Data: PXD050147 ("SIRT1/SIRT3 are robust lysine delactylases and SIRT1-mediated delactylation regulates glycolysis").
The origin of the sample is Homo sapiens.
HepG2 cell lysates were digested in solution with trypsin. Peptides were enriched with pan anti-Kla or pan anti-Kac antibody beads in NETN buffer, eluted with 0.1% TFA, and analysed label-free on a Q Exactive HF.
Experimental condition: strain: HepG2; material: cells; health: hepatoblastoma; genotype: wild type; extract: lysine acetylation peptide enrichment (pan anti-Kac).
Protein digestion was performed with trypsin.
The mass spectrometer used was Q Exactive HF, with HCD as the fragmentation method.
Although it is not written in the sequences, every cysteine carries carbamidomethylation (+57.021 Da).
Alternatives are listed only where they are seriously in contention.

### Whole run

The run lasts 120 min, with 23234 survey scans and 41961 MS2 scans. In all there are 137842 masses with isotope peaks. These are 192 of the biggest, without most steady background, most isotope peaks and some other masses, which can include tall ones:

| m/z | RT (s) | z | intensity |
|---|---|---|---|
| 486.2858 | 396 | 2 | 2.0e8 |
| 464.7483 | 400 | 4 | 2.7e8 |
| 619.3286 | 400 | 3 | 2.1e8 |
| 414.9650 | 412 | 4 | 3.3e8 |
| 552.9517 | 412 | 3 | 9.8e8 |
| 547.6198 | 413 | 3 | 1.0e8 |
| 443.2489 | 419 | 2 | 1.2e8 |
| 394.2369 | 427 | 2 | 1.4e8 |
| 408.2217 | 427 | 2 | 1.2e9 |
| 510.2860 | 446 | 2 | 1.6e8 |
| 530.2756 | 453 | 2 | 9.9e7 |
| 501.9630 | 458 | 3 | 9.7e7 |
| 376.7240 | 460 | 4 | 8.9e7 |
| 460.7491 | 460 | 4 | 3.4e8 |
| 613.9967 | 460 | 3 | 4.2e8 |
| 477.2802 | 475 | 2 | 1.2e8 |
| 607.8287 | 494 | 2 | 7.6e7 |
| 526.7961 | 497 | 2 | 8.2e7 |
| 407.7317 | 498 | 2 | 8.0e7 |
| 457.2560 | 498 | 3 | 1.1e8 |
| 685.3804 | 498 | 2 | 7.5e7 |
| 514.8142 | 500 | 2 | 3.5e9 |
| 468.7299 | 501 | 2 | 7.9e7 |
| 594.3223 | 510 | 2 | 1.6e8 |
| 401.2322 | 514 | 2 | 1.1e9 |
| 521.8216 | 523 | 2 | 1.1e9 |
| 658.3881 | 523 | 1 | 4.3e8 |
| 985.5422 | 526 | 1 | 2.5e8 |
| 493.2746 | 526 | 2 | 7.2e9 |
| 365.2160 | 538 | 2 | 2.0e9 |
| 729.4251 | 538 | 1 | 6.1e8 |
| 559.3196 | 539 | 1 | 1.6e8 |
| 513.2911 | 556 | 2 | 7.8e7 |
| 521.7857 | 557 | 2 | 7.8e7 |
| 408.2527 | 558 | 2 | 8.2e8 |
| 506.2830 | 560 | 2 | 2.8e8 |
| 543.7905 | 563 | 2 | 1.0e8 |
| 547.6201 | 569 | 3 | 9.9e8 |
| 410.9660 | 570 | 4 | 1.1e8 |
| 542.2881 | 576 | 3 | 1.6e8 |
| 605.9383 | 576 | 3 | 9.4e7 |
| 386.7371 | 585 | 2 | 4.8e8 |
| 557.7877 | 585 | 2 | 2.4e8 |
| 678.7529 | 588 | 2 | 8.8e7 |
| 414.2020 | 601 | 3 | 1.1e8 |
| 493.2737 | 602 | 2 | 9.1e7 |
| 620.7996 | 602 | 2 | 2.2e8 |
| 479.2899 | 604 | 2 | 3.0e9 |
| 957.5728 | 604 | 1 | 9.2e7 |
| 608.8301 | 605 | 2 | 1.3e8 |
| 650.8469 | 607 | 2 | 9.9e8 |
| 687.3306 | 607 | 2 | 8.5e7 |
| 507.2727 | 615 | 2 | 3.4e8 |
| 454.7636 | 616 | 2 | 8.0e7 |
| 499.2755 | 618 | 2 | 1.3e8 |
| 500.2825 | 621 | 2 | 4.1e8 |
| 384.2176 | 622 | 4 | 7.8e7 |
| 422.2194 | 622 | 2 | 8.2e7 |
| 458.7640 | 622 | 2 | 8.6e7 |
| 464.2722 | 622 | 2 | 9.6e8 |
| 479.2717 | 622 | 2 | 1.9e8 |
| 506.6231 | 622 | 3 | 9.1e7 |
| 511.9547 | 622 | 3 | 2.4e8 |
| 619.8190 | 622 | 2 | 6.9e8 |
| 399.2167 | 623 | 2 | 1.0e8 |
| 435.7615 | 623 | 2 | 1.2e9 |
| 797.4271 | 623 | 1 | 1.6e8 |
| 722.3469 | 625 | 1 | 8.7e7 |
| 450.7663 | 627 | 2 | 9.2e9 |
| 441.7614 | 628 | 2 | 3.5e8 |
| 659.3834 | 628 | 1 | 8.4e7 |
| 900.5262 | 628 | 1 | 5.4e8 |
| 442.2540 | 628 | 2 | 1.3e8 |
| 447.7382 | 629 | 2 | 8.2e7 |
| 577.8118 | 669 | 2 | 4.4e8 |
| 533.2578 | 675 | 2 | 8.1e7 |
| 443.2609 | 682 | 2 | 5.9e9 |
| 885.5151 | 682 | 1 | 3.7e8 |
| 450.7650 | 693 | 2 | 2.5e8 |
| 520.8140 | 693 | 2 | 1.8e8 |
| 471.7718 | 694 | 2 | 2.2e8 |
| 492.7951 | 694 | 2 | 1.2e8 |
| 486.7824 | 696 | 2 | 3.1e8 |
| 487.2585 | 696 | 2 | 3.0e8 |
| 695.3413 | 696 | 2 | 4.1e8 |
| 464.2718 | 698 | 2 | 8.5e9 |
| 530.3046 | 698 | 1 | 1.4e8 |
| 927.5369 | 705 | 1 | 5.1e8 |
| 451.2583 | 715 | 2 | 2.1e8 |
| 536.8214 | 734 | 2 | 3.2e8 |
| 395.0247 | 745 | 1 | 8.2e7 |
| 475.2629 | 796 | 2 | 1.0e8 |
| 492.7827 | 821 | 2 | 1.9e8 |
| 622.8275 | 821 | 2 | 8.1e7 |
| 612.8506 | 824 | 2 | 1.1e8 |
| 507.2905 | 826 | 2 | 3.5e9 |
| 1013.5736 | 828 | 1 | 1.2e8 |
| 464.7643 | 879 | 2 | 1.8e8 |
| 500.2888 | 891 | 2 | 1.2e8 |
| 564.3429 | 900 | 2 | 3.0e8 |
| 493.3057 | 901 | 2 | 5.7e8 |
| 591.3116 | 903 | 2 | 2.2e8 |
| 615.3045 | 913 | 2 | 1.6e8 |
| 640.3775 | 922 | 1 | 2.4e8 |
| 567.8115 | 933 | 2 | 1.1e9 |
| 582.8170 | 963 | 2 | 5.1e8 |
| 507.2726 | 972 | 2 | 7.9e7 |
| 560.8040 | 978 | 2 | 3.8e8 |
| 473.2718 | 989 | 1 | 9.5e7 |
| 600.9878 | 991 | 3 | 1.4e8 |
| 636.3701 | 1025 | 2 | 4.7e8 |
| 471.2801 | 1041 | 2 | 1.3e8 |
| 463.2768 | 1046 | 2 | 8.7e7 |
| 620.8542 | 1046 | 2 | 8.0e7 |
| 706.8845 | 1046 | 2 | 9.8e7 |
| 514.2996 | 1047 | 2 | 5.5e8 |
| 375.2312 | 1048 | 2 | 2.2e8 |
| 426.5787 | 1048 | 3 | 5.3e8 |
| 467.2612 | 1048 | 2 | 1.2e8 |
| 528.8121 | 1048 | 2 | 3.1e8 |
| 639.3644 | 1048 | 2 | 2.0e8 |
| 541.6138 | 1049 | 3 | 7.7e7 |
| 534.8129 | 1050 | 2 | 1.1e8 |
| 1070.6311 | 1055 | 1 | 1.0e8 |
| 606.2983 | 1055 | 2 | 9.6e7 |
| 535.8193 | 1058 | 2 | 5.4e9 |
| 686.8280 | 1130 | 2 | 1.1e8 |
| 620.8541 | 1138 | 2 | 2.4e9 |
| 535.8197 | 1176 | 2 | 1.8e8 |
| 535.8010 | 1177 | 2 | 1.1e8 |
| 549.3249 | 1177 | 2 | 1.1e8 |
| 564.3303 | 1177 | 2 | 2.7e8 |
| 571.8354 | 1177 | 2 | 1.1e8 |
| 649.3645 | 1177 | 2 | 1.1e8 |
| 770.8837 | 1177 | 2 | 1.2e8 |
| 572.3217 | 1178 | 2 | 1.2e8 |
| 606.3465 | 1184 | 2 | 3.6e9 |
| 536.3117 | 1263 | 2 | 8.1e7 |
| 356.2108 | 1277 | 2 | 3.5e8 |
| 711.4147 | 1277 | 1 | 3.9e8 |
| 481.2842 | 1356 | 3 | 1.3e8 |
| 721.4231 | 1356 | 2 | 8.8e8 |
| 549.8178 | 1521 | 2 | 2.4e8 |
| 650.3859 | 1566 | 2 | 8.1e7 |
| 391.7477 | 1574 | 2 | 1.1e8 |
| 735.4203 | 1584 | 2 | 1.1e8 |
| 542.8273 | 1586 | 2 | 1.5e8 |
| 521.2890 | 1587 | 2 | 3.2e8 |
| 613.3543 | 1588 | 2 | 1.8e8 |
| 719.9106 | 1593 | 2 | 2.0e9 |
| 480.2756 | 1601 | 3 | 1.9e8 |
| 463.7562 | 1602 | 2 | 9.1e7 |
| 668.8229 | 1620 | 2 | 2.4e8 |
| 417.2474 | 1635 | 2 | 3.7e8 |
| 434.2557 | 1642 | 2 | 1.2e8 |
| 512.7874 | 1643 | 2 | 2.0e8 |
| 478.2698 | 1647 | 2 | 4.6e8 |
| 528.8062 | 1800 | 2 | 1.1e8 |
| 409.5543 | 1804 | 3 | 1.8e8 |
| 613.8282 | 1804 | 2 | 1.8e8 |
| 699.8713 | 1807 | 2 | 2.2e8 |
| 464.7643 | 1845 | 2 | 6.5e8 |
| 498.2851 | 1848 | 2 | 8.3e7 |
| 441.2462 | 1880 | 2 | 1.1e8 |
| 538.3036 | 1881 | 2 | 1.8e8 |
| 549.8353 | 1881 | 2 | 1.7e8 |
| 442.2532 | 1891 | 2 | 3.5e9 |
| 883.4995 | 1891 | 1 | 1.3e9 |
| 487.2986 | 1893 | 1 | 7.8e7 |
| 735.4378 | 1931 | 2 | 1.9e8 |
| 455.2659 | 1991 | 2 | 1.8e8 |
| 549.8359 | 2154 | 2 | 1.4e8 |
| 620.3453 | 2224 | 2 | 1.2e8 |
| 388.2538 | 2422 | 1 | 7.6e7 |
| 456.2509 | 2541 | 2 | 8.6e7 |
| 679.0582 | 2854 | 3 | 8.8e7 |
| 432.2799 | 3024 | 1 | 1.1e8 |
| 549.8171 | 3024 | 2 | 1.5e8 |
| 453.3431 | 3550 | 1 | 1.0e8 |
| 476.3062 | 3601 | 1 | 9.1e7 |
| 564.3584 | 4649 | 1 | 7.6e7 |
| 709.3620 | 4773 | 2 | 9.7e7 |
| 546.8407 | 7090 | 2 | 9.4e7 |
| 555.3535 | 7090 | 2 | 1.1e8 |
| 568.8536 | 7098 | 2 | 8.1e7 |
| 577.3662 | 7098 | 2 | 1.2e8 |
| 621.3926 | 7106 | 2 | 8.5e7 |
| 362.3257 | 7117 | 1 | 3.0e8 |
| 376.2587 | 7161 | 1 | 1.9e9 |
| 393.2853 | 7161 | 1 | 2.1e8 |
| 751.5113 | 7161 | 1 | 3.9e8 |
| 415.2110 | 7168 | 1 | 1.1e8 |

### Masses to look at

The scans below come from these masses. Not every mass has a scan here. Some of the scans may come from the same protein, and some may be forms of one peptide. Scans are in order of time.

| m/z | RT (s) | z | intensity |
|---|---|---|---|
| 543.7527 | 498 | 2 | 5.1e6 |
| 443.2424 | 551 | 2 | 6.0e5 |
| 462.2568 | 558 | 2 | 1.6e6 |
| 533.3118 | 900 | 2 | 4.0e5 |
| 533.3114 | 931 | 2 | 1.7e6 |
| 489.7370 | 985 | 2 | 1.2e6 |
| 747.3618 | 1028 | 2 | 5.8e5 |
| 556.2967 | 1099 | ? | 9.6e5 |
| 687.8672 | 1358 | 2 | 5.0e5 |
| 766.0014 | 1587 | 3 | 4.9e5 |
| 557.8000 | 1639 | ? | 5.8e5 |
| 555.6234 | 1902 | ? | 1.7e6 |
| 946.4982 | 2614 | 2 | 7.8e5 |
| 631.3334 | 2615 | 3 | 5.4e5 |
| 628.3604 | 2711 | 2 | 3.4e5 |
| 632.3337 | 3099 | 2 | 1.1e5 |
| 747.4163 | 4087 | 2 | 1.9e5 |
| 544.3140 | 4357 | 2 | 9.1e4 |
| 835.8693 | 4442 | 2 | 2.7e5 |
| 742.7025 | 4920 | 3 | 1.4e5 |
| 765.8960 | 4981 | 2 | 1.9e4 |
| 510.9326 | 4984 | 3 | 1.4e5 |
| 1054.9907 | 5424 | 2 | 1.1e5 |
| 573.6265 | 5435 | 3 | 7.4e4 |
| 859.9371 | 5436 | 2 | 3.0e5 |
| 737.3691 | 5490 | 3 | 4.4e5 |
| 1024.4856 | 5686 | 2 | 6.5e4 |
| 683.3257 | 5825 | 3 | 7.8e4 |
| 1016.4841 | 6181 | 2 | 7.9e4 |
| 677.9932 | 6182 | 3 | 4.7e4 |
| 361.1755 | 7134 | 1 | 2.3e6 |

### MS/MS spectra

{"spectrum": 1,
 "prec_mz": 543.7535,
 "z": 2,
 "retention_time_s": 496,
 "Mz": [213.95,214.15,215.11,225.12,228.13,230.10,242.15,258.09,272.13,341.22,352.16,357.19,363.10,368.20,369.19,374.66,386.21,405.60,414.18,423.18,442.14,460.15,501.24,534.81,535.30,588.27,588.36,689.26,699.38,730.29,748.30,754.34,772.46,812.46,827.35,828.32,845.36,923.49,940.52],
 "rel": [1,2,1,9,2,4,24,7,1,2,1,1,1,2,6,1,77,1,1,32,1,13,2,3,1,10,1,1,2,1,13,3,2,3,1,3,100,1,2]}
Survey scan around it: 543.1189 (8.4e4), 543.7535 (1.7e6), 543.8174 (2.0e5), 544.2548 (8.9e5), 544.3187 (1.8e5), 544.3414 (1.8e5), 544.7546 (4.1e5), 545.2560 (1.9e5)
Assignment: AK(+42.01)PCSDPNR - 0.98
Source protein: Histone lysine demethylase PHF8 (PHF8, Q9UPP1)
Ions assigned:
845.36,y7+
386.21,y3+
423.18,y7++
242.15,b2+
460.15,internal PCSD
748.30,y6+
588.27,y5+
225.12,b2-NH3+
258.09,internal PC
369.19,y3-NH3+
230.10,internal PC-CO
828.32,y7-NH3+
368.20,y3-H2O+
501.24,y4+
214.15,a2+
363.10,internal CSD
374.66,y6++
414.18,y7-H2O++
272.13,y2-NH3+
827.35,y7-H2O+
730.29,y6-H2O+

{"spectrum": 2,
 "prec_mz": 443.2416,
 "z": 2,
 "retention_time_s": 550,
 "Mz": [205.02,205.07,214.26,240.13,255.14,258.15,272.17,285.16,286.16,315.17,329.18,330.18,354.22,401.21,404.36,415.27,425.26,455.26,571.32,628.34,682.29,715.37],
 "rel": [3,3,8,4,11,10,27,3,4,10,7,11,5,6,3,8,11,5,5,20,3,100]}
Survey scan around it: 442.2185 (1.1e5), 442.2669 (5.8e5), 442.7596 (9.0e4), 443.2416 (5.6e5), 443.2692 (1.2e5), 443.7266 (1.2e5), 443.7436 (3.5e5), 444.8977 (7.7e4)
Assignment: AVSGK(+42.01)EPR - 0.99
Source protein: 26S proteasome non-ATPase regulatory subunit 3 (PSMD3, O43242)
Ions assigned:
715.37,y6+
272.17,y2+
628.34,y5+
255.14,y2-NH3+
315.17,b4+
258.15,b3+
401.21,y3+
571.32,y4+
286.16,y4++
240.13,b3-H2O+

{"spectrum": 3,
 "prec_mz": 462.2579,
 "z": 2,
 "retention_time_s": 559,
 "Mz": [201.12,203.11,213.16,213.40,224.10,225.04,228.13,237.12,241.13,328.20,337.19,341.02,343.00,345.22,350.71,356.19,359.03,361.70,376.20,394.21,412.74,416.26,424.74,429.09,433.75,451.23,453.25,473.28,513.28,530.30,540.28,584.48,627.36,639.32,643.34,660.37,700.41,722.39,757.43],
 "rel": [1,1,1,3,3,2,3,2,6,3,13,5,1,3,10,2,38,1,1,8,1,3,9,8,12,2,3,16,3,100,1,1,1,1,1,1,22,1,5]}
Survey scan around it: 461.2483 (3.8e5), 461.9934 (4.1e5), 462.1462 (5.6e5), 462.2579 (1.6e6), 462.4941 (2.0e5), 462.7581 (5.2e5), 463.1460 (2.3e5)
Assignment: none found

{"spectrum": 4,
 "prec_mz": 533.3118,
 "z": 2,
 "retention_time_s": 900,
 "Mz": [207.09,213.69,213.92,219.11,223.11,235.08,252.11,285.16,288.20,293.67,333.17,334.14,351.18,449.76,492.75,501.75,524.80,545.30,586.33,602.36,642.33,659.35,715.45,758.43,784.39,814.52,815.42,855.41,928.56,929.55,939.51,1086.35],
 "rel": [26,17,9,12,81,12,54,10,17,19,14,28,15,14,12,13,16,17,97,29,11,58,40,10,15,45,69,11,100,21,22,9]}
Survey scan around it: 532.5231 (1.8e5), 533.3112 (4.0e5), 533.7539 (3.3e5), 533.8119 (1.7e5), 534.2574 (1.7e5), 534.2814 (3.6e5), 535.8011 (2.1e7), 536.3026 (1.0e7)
Assignment: HNVIK(+42.01)TGVR - 0.99
Source protein: 26S proteasome non-ATPase regulatory subunit 3 (PSMD3, O43242)
Ions assigned:
928.56,y8+
252.11,b2+
814.52,y7+
715.45,y6+
602.36,y5+
524.80,parent-NH3++
351.18,b3+
333.17,b3-H2O+
235.08,b2-NH3+

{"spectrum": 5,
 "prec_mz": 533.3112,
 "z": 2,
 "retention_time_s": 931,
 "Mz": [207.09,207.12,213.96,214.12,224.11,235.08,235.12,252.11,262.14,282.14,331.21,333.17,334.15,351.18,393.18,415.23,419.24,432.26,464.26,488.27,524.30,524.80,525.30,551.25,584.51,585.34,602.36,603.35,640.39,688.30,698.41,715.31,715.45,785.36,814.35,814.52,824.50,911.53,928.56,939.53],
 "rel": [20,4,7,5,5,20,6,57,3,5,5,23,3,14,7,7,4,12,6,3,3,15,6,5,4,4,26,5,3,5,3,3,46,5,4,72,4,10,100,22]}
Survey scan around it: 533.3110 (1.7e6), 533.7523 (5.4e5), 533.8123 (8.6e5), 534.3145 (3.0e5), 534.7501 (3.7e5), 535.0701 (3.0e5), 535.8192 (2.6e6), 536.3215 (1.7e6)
The same precursor as scan 4. Shared peaks include that scan's b2+, b3+, y5+, y6+, y7+ and y8+.
Assignment: HNVIK(+42.01)TGVR - 0.99
Source protein: 26S proteasome non-ATPase regulatory subunit 3 (PSMD3, O43242)
Ions assigned:
928.56,y8+
814.52,y7+
252.11,b2+
715.45,y6+
602.36,y5+
333.17,b3-H2O+
235.08,b2-NH3+
524.80,parent-NH3++
351.18,b3+
432.26,y4+
911.53,y8-NH3+
415.23,y4-NH3+
464.26,b4+
214.12,internal NV
331.21,y3+
224.11,a2+
585.34,y5-NH3+
334.15,b3-NH3+

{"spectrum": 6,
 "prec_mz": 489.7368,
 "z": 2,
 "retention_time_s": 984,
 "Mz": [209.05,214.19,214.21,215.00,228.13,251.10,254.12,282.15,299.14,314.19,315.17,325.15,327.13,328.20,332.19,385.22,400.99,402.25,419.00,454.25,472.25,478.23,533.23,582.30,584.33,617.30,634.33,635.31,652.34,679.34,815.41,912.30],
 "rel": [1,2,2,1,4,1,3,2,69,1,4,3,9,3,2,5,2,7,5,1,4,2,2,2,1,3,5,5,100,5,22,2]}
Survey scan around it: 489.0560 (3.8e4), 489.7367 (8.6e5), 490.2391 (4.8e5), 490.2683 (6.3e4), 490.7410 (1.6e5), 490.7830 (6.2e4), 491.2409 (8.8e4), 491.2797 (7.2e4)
Assignment: YYYSGK(+42.01)R - 0.90
Source protein: Histone lysine demethylase PHF8 (PHF8, Q9UPP1)
Ions assigned:
652.34,y5+
299.14,a2+
815.41,y6+
327.13,b2+
402.25,y3+
635.31,y5-NH3+
634.33,y5-H2O+
385.22,y3-NH3+
315.17,internal SGK(+42.01)
472.25,y4-NH3+
228.13,internal GK(+42.01)
328.20,y2-NH3+
478.23,internal YSGK(+42.01)

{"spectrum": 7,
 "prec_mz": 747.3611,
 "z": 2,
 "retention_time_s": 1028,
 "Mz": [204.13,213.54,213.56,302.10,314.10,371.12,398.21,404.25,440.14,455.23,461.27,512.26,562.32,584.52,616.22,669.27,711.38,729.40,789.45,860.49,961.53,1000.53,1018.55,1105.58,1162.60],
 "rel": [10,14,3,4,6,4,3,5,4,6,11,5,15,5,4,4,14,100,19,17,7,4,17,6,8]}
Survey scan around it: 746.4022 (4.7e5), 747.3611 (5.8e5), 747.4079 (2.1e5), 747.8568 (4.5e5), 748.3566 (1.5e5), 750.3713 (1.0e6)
Assignment: DSEGSGTAGK(+42.01)TGSLGK - 0.99
Source protein: Intersectin-1 (ITSN1, Q15811)
Ions assigned:
789.45,y8+
860.49,y9+
1018.55,y11+
562.32,y6+
461.27,y5+
204.13,y2+
1162.60,y13+
961.53,y10+
1105.58,y12+
314.10,b3-H2O+
404.25,y4+
371.12,b4-H2O+
616.22,b7-H2O+
1000.53,y11-H2O+

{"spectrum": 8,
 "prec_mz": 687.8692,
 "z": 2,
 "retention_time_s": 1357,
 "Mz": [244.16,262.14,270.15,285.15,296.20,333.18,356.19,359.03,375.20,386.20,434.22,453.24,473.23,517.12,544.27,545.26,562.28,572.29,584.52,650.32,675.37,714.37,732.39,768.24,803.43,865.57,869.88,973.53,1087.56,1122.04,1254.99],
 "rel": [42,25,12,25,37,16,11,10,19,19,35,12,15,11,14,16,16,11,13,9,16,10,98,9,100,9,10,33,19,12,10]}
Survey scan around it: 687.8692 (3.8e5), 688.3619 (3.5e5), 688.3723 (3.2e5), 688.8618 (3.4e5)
Assignment: VSTNK(+42.01)AGLQTADK - 0.90
Source protein: Arf-GAP domain and FG repeat-containing protein 1 (AGFG1, P52594)
Ions assigned:
803.43,y8+
732.39,y7+
434.22,y4+
973.53,y9+
262.14,y2+
285.15,internal NK(+42.01)
1087.56,y10+
386.20,internal TNK(+42.01)
545.26,y5-NH3+
562.28,y5+
675.37,y6+
333.18,y3+
473.23,internal STNK(+42.01)
544.27,y5-H2O+
270.15,b3-H2O+
356.19,internal NK(+42.01)A

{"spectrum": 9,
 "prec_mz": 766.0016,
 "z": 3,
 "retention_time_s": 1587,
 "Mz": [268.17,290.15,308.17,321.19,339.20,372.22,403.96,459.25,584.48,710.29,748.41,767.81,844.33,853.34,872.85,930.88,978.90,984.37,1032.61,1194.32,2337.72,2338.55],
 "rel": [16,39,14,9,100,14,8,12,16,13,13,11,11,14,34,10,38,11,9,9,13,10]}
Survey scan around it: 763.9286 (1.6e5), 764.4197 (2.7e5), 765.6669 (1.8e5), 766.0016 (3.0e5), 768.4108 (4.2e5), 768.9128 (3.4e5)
Assignment: APK(+42.01)PDGPGGGPGGSHMGGNYGDDR selected as M+1 - 0.90
Source protein: RNA-binding protein FUS (FUS, P35637)
Ions assigned:
339.20,b3+
290.15,y2+
978.90,y21++
872.85,y19++
268.17,internal PK(+42.01)
853.34,y8+
710.29,y14++
984.37,y9+
321.19,b3-H2O+

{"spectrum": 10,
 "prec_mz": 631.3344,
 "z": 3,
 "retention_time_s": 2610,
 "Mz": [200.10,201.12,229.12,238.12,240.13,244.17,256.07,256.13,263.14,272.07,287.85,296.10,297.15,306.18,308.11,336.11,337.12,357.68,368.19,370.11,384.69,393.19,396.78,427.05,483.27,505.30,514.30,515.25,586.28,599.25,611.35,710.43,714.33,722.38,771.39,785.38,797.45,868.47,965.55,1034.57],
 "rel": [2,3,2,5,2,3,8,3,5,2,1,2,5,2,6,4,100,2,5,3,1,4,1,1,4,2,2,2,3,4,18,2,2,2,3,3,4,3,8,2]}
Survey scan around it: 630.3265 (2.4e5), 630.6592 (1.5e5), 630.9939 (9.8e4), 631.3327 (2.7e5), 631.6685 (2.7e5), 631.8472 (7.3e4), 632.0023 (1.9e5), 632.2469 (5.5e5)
Assignment: DQTK(+42.01)AQAAAPASVPAQAPK - 0.75 or (+42.01)-DQTKAQAAAPASVPAQAPK - 0.20
Positional isomers that this scan does not fully resolve.
Source protein: Large ribosomal subunit protein eL29 (RPL29, P47914)
Ions assigned, taking the likeliest candidate:
611.35,y6+
965.55,y10+
238.12,internal PAS-H2O
368.19,internal PAQA
297.15,internal PAQ
393.19,b7++
797.45,y8+
483.27,y10++
586.28,b5+
256.13,internal PAS
785.38,b7+
244.17,y2+
357.68,b6++
714.33,b6+
240.13,internal AAP
306.18,y6++
710.43,y7+
515.25,b4+
514.30,y5+

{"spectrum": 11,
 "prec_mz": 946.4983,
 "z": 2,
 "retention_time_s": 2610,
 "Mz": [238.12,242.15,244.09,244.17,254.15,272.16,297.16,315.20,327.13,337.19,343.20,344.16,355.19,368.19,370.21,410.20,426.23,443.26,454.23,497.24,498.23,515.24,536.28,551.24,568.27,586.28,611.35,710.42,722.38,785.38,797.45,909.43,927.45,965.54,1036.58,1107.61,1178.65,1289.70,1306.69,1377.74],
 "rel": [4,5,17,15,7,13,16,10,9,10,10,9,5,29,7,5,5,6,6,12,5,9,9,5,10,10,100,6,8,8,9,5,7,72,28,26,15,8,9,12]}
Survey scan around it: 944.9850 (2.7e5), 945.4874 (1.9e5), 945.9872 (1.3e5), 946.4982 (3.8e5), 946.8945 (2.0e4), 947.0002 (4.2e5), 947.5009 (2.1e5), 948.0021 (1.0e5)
Assignment: DQTK(+42.01)AQAAAPASVPAQAPK - 0.99
Source protein: Large ribosomal subunit protein eL29 (RPL29, P47914)
Ions assigned:
611.35,y6+
965.54,y10+
368.19,internal PAQA
1036.58,y11+
1107.61,y12+
244.09,b2+
297.16,internal PAQ
1178.65,y13+
244.17,y2+
272.16,internal TK(+42.01)
1377.74,y15+
497.24,b4-H2O+
568.27,b5-H2O+
586.28,b5+
315.20,y3+
343.20,internal TK(+42.01)A
797.45,y8+
1306.69,y14+
515.24,b4+
327.13,b3-H2O+
785.38,b7+
1289.70,y14-NH3+
370.21,internal K(+42.01)AQ
254.15,internal TK(+42.01)-H2O
927.45,b9+
443.26,y4+
710.42,y7+
426.23,y4-NH3+
242.15,internal K(+42.01)A
355.19,internal PASV
909.43,b9-H2O+

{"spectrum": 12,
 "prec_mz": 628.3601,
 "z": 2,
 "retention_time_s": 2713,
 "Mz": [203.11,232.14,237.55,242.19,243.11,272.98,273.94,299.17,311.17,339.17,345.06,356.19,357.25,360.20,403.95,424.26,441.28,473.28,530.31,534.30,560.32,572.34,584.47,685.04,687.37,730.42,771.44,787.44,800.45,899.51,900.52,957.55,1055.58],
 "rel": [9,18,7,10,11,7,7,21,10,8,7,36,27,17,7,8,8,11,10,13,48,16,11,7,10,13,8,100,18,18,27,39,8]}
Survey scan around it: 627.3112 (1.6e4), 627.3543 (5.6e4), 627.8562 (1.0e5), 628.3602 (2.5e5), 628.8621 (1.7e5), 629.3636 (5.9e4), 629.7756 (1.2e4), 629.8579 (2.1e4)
Assignment: LGQGLGK(+42.01)SLQGR - 0.99
Source protein: G patch domain-containing protein 8 (GPATCH8, Q9UKJ3)
Ions assigned:
787.44,y7+
560.32,y5+
957.55,y9+
356.19,b4+
900.52,y8+
299.17,b3+
232.14,y2+
360.20,y3+
730.42,y6+
534.30,y10-H2O++
243.11,internal GQG
473.28,y4+
339.17,b4-NH3+

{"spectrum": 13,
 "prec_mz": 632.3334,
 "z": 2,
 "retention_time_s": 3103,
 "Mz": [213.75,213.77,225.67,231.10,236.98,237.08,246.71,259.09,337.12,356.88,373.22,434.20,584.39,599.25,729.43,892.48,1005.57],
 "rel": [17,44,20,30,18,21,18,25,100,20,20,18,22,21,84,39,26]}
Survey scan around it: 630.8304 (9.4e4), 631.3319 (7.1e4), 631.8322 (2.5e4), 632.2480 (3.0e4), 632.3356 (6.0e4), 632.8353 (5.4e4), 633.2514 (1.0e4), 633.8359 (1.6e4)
Assignment: EELYSK(+42.01)VTPR - 0.90
Source protein: Ubiquitin-associated and SH3 domain-containing protein B (UBASH3B, Q8TF42)
Ions assigned:
729.43,y6+
231.10,a2+
1005.57,y8+
259.09,b2+
373.22,y3+

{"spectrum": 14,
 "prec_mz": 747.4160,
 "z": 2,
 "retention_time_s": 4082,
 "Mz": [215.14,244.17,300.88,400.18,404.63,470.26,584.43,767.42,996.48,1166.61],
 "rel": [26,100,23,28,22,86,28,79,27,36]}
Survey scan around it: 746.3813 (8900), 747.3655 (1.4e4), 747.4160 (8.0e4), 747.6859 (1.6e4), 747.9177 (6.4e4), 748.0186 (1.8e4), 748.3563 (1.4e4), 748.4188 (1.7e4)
Assignment: ITIK(+42.01)NDPSLPEPK - 0.99
Source protein: Asparagine--tRNA ligase, cytoplasmic (NARS1, O43776)
Ions assigned:
244.17,y2+
470.26,y4+
767.42,y7+
1166.61,y10+
400.18,internal K(+42.01)ND
996.48,y9+
215.14,b2+

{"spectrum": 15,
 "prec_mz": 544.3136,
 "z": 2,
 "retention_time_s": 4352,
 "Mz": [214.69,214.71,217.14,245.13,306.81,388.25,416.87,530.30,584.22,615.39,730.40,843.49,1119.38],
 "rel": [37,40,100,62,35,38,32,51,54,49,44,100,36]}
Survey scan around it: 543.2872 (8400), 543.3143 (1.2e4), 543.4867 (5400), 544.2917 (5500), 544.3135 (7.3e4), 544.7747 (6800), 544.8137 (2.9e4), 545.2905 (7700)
Assignment: LMLDLNK(+42.01)AK - 0.85 or LMLDLNKAK(+42.01) - 0.15
Positional isomers that this scan does not fully resolve.
Source protein: Trifunctional enzyme subunit beta, mitochondrial (HADHB, P55084)
Ions assigned, taking the likeliest candidate:
217.14,a2+
843.49,y7+
245.13,b2+
615.39,y5+
730.40,y6+
388.25,y3+

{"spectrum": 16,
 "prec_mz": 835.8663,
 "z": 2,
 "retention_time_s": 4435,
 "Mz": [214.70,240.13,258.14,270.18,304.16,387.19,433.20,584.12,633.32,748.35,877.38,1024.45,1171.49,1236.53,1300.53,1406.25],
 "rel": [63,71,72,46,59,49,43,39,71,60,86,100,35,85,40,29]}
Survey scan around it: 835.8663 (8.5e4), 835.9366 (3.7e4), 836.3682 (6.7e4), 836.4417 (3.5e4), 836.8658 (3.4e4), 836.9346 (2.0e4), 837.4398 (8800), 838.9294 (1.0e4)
Assignment: (+42.01)-ASK(+42.01)EM(+15.99)FEDTVEER - 0.99
Source protein: Histone-binding protein RBBP7 (RBBP7, Q16576)
Ions assigned:
1024.45,y8+
877.38,y7+
1236.53,y10-CH4SO+
258.14,internal SK(+42.01)
633.32,y5+
240.13,internal SK(+42.01)-H2O
748.35,y6+
304.16,y2+
387.19,internal SK(+42.01)E
433.20,y3+
1300.53,y10+
1171.49,y9+

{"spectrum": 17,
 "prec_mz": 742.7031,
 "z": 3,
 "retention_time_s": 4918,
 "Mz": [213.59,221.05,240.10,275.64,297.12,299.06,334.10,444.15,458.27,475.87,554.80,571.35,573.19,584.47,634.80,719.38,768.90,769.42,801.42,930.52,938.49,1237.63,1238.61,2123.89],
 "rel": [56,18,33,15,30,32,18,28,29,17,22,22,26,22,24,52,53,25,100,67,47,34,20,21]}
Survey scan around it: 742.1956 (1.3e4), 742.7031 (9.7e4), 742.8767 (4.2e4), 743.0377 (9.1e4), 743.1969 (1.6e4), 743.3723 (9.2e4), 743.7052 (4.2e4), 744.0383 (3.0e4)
Assignment: EQGM(+15.99)EVVSIEGIHPK(+42.01)VMER - 0.90
Source protein: Kelch-like ECH-associated protein 1 (KEAP1, Q14145)
Ions assigned:
801.42,y6+
768.90,y13++
719.38,y12++
938.49,y7+
1237.63,y10+
240.10,b2-H2O+
297.12,b3-H2O+
444.15,b4-H2O+
573.19,b5-H2O+
554.80,y9++
334.10,internal GM(+15.99)E

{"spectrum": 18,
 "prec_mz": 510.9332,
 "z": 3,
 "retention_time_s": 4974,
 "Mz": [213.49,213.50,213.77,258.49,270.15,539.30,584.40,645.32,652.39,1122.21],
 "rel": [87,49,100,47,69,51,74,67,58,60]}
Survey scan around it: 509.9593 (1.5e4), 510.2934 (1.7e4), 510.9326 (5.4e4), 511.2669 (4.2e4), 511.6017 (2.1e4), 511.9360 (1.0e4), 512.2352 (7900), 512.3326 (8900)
Assignment: AK(+42.01)DNFNFLHLNR - 0.90
Source protein: ATPase family AAA domain-containing protein 2 (ATAD2, Q6PL18)
Ions assigned:
270.15,y4++
645.32,y10++
652.39,y5+
539.30,y4+

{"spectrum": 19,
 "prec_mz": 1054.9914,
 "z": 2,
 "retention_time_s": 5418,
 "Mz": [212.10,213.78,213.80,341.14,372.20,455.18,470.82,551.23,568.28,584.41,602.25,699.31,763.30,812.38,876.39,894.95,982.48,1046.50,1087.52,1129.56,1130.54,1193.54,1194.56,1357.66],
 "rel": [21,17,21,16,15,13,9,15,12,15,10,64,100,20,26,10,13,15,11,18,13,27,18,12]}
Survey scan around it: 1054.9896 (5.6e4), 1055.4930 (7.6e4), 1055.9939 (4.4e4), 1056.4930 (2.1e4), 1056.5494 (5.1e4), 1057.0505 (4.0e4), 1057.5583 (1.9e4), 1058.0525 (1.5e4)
Assignment: no confident match

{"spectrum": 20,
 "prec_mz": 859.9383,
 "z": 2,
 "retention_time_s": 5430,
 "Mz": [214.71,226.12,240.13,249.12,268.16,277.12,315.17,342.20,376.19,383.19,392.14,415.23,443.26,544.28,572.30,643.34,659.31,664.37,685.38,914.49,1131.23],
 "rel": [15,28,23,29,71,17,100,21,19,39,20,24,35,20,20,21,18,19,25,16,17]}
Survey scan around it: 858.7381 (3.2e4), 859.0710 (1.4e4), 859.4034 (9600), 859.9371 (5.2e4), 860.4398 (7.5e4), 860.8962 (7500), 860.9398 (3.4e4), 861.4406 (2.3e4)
Assignment: FEDPK(+42.01)FEVIEKPQA - 0.99
Source protein: ATP synthase peripheral stalk subunit F6, mitochondrial (ATP5PF, P18859)
Ions assigned:
315.17,y3+
268.16,internal PK(+42.01)
383.19,internal DPK(+42.01)
443.26,y4+
249.12,a2+
226.12,internal PQ
685.38,y6+
415.23,internal PK(+42.01)F
643.34,internal PK(+42.01)FEV
342.20,internal EVI
392.14,b3+
544.28,internal PK(+42.01)FE
572.30,y5+
664.37,y11++
659.31,b5+
277.12,b2+

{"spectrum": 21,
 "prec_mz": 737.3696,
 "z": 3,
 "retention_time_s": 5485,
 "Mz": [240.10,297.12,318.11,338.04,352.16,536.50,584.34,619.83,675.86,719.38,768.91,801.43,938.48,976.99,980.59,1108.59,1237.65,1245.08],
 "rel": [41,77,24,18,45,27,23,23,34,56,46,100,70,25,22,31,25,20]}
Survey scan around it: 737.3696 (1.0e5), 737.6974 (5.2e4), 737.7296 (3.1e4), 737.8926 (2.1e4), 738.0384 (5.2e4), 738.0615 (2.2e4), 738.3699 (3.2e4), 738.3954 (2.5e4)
Relative to scan 17, the neutral mass is about 16.00 Da lighter. Recurring here: scan 17's y6+, y7+, y10+, y12++ and y13++.
Assignment: EQGMEVVSIEGIHPK(+42.01)VMER - 0.90
Source protein: Kelch-like ECH-associated protein 1 (KEAP1, Q14145)
Ions assigned:
801.43,y6+
297.12,b3-H2O+
938.48,y7+
719.38,y12++
768.91,y13++
240.10,b2-H2O+
675.86,y11++
1108.59,y9+
1237.65,y10+
976.99,y17++
318.11,internal GME

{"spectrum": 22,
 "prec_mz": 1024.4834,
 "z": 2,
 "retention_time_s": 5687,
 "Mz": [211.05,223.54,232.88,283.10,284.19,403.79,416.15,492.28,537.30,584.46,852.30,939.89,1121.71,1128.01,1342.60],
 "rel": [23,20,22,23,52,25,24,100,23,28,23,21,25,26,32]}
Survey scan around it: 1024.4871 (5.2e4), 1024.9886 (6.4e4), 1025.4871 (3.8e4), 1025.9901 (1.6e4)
Assignment: LK(+42.01)QM(+15.99)FGNADMNTFPTFK - 0.55
Source protein: ATP synthase peripheral stalk subunit F6, mitochondrial (ATP5PF, P18859), if the peptide is right
Ions assigned:
492.28,y4+
284.19,b2+
1342.60,y12+

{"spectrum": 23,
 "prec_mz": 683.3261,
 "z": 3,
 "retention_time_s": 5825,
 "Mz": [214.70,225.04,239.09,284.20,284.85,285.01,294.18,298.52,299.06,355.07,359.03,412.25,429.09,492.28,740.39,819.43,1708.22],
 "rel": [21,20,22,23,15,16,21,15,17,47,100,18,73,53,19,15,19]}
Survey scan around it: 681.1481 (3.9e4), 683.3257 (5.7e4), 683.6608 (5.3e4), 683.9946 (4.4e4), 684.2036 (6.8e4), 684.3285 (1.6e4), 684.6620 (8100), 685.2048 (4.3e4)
Assignment: LK(+42.01)QMFGNADM(+15.99)NTFPTFK - 0.65 or LK(+42.01)QM(+15.99)FGNADMNTFPTFK - 0.20
Positional isomers that this scan does not fully resolve.
Source protein: ATP synthase peripheral stalk subunit F6, mitochondrial (ATP5PF, P18859)
Ions assigned, taking the likeliest candidate:
492.28,y4+
284.20,b2+
294.18,y2+
740.39,y6+
412.25,b3+

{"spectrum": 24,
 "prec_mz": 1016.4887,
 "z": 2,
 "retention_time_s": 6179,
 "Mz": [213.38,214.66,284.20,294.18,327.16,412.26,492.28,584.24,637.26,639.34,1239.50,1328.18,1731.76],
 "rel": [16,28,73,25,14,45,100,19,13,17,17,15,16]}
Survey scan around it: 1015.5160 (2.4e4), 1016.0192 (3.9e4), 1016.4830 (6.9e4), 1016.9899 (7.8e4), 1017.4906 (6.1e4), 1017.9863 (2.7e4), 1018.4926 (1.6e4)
Assignment: LK(+42.01)QMFGNADMNTFPTFK - 0.85 or (+42.01)-LKQMFGNADMNTFPTFK - 0.05
Positional isomers that this scan does not fully resolve.
Source protein: ATP synthase peripheral stalk subunit F6, mitochondrial (ATP5PF, P18859)
Ions assigned, taking the likeliest candidate:
492.28,y4+
284.20,b2+
412.26,b3+
294.18,y2+
1731.76,y15-NH3+

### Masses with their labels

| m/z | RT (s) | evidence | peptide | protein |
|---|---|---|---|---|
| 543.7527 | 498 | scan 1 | AK(+42.01)PCSDPNR | PHF8 |
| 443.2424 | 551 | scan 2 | AVSGK(+42.01)EPR | PSMD3 |
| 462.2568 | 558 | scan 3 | not assigned | - |
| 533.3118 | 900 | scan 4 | HNVIK(+42.01)TGVR | PSMD3 |
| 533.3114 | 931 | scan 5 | HNVIK(+42.01)TGVR | PSMD3 |
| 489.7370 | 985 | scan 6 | YYYSGK(+42.01)R | PHF8 |
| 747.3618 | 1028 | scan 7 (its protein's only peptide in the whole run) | DSEGSGTAGK(+42.01)TGSLGK | ITSN1 (rests on one peptide) |
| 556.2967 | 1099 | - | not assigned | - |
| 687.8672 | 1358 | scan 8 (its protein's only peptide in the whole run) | VSTNK(+42.01)AGLQTADK | AGFG1 (rests on one peptide) |
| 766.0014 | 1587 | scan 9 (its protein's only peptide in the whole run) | APK(+42.01)PDGPGGGPGGSHMGGNYGDDR selected as M+1 | FUS (rests on one peptide) |
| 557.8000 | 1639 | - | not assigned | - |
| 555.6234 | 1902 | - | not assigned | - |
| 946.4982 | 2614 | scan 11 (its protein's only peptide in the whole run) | DQTK(+42.01)AQAAAPASVPAQAPK | RPL29 (rests on one peptide) |
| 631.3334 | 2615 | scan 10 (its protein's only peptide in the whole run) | DQTK(+42.01)AQAAAPASVPAQAPK (site uncertain) | RPL29 (rests on one peptide) |
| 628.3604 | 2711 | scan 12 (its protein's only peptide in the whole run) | LGQGLGK(+42.01)SLQGR | GPATCH8 (rests on one peptide) |
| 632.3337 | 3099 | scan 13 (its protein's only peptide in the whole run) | EELYSK(+42.01)VTPR | UBASH3B (rests on one peptide) |
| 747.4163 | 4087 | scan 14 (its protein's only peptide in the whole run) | ITIK(+42.01)NDPSLPEPK | NARS1 (rests on one peptide) |
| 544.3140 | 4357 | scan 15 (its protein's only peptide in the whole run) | LMLDLNK(+42.01)AK (site uncertain) | HADHB (rests on one peptide) |
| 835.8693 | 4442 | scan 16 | (+42.01)-ASK(+42.01)EM(+15.99)FEDTVEER | RBBP7 |
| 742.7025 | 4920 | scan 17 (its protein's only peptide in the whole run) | EQGM(+15.99)EVVSIEGIHPK(+42.01)VMER | KEAP1 (rests on one peptide) |
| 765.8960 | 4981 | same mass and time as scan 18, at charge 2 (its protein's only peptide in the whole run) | AK(+42.01)DNFNFLHLNR | ATAD2 (rests on one peptide) |
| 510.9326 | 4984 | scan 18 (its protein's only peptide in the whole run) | AK(+42.01)DNFNFLHLNR | ATAD2 (rests on one peptide) |
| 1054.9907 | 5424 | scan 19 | not assigned | - |
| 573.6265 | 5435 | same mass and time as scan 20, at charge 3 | FEDPK(+42.01)FEVIEKPQA | ATP5PF |
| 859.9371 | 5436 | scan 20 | FEDPK(+42.01)FEVIEKPQA | ATP5PF |
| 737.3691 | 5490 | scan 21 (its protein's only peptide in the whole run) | EQGMEVVSIEGIHPK(+42.01)VMER | KEAP1 (rests on one peptide) |
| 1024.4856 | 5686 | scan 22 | LK(+42.01)QM(+15.99)FGNADMNTFPTFK (uncertain) | ATP5PF, if the peptide is right |
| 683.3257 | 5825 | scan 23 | LK(+42.01)QMFGNADM(+15.99)NTFPTFK (site uncertain) | ATP5PF |
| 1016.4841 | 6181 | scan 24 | LK(+42.01)QMFGNADMNTFPTFK (site uncertain) | ATP5PF |
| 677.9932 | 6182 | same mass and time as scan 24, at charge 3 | LK(+42.01)QMFGNADMNTFPTFK (site uncertain) | ATP5PF |
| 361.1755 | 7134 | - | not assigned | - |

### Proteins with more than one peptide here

- Scans 1 and 6: 2 peptides of Histone lysine demethylase PHF8 (PHF8, Q9UPP1). These scans cover residues 214-220 and 681-689 of its 1060 residues.
- Scans 2, 4 and 5: 2 peptides of 26S proteasome non-ATPase regulatory subunit 3 (PSMD3, O43242). These scans cover residues 85-92 and 400-408 of its 534 residues.
- Scans 20, 23 and 24: 2 peptides of ATP synthase peripheral stalk subunit F6, mitochondrial (ATP5PF, P18859). These scans cover residues 78-108 of its 108 residues. Scan 22 may belong here too.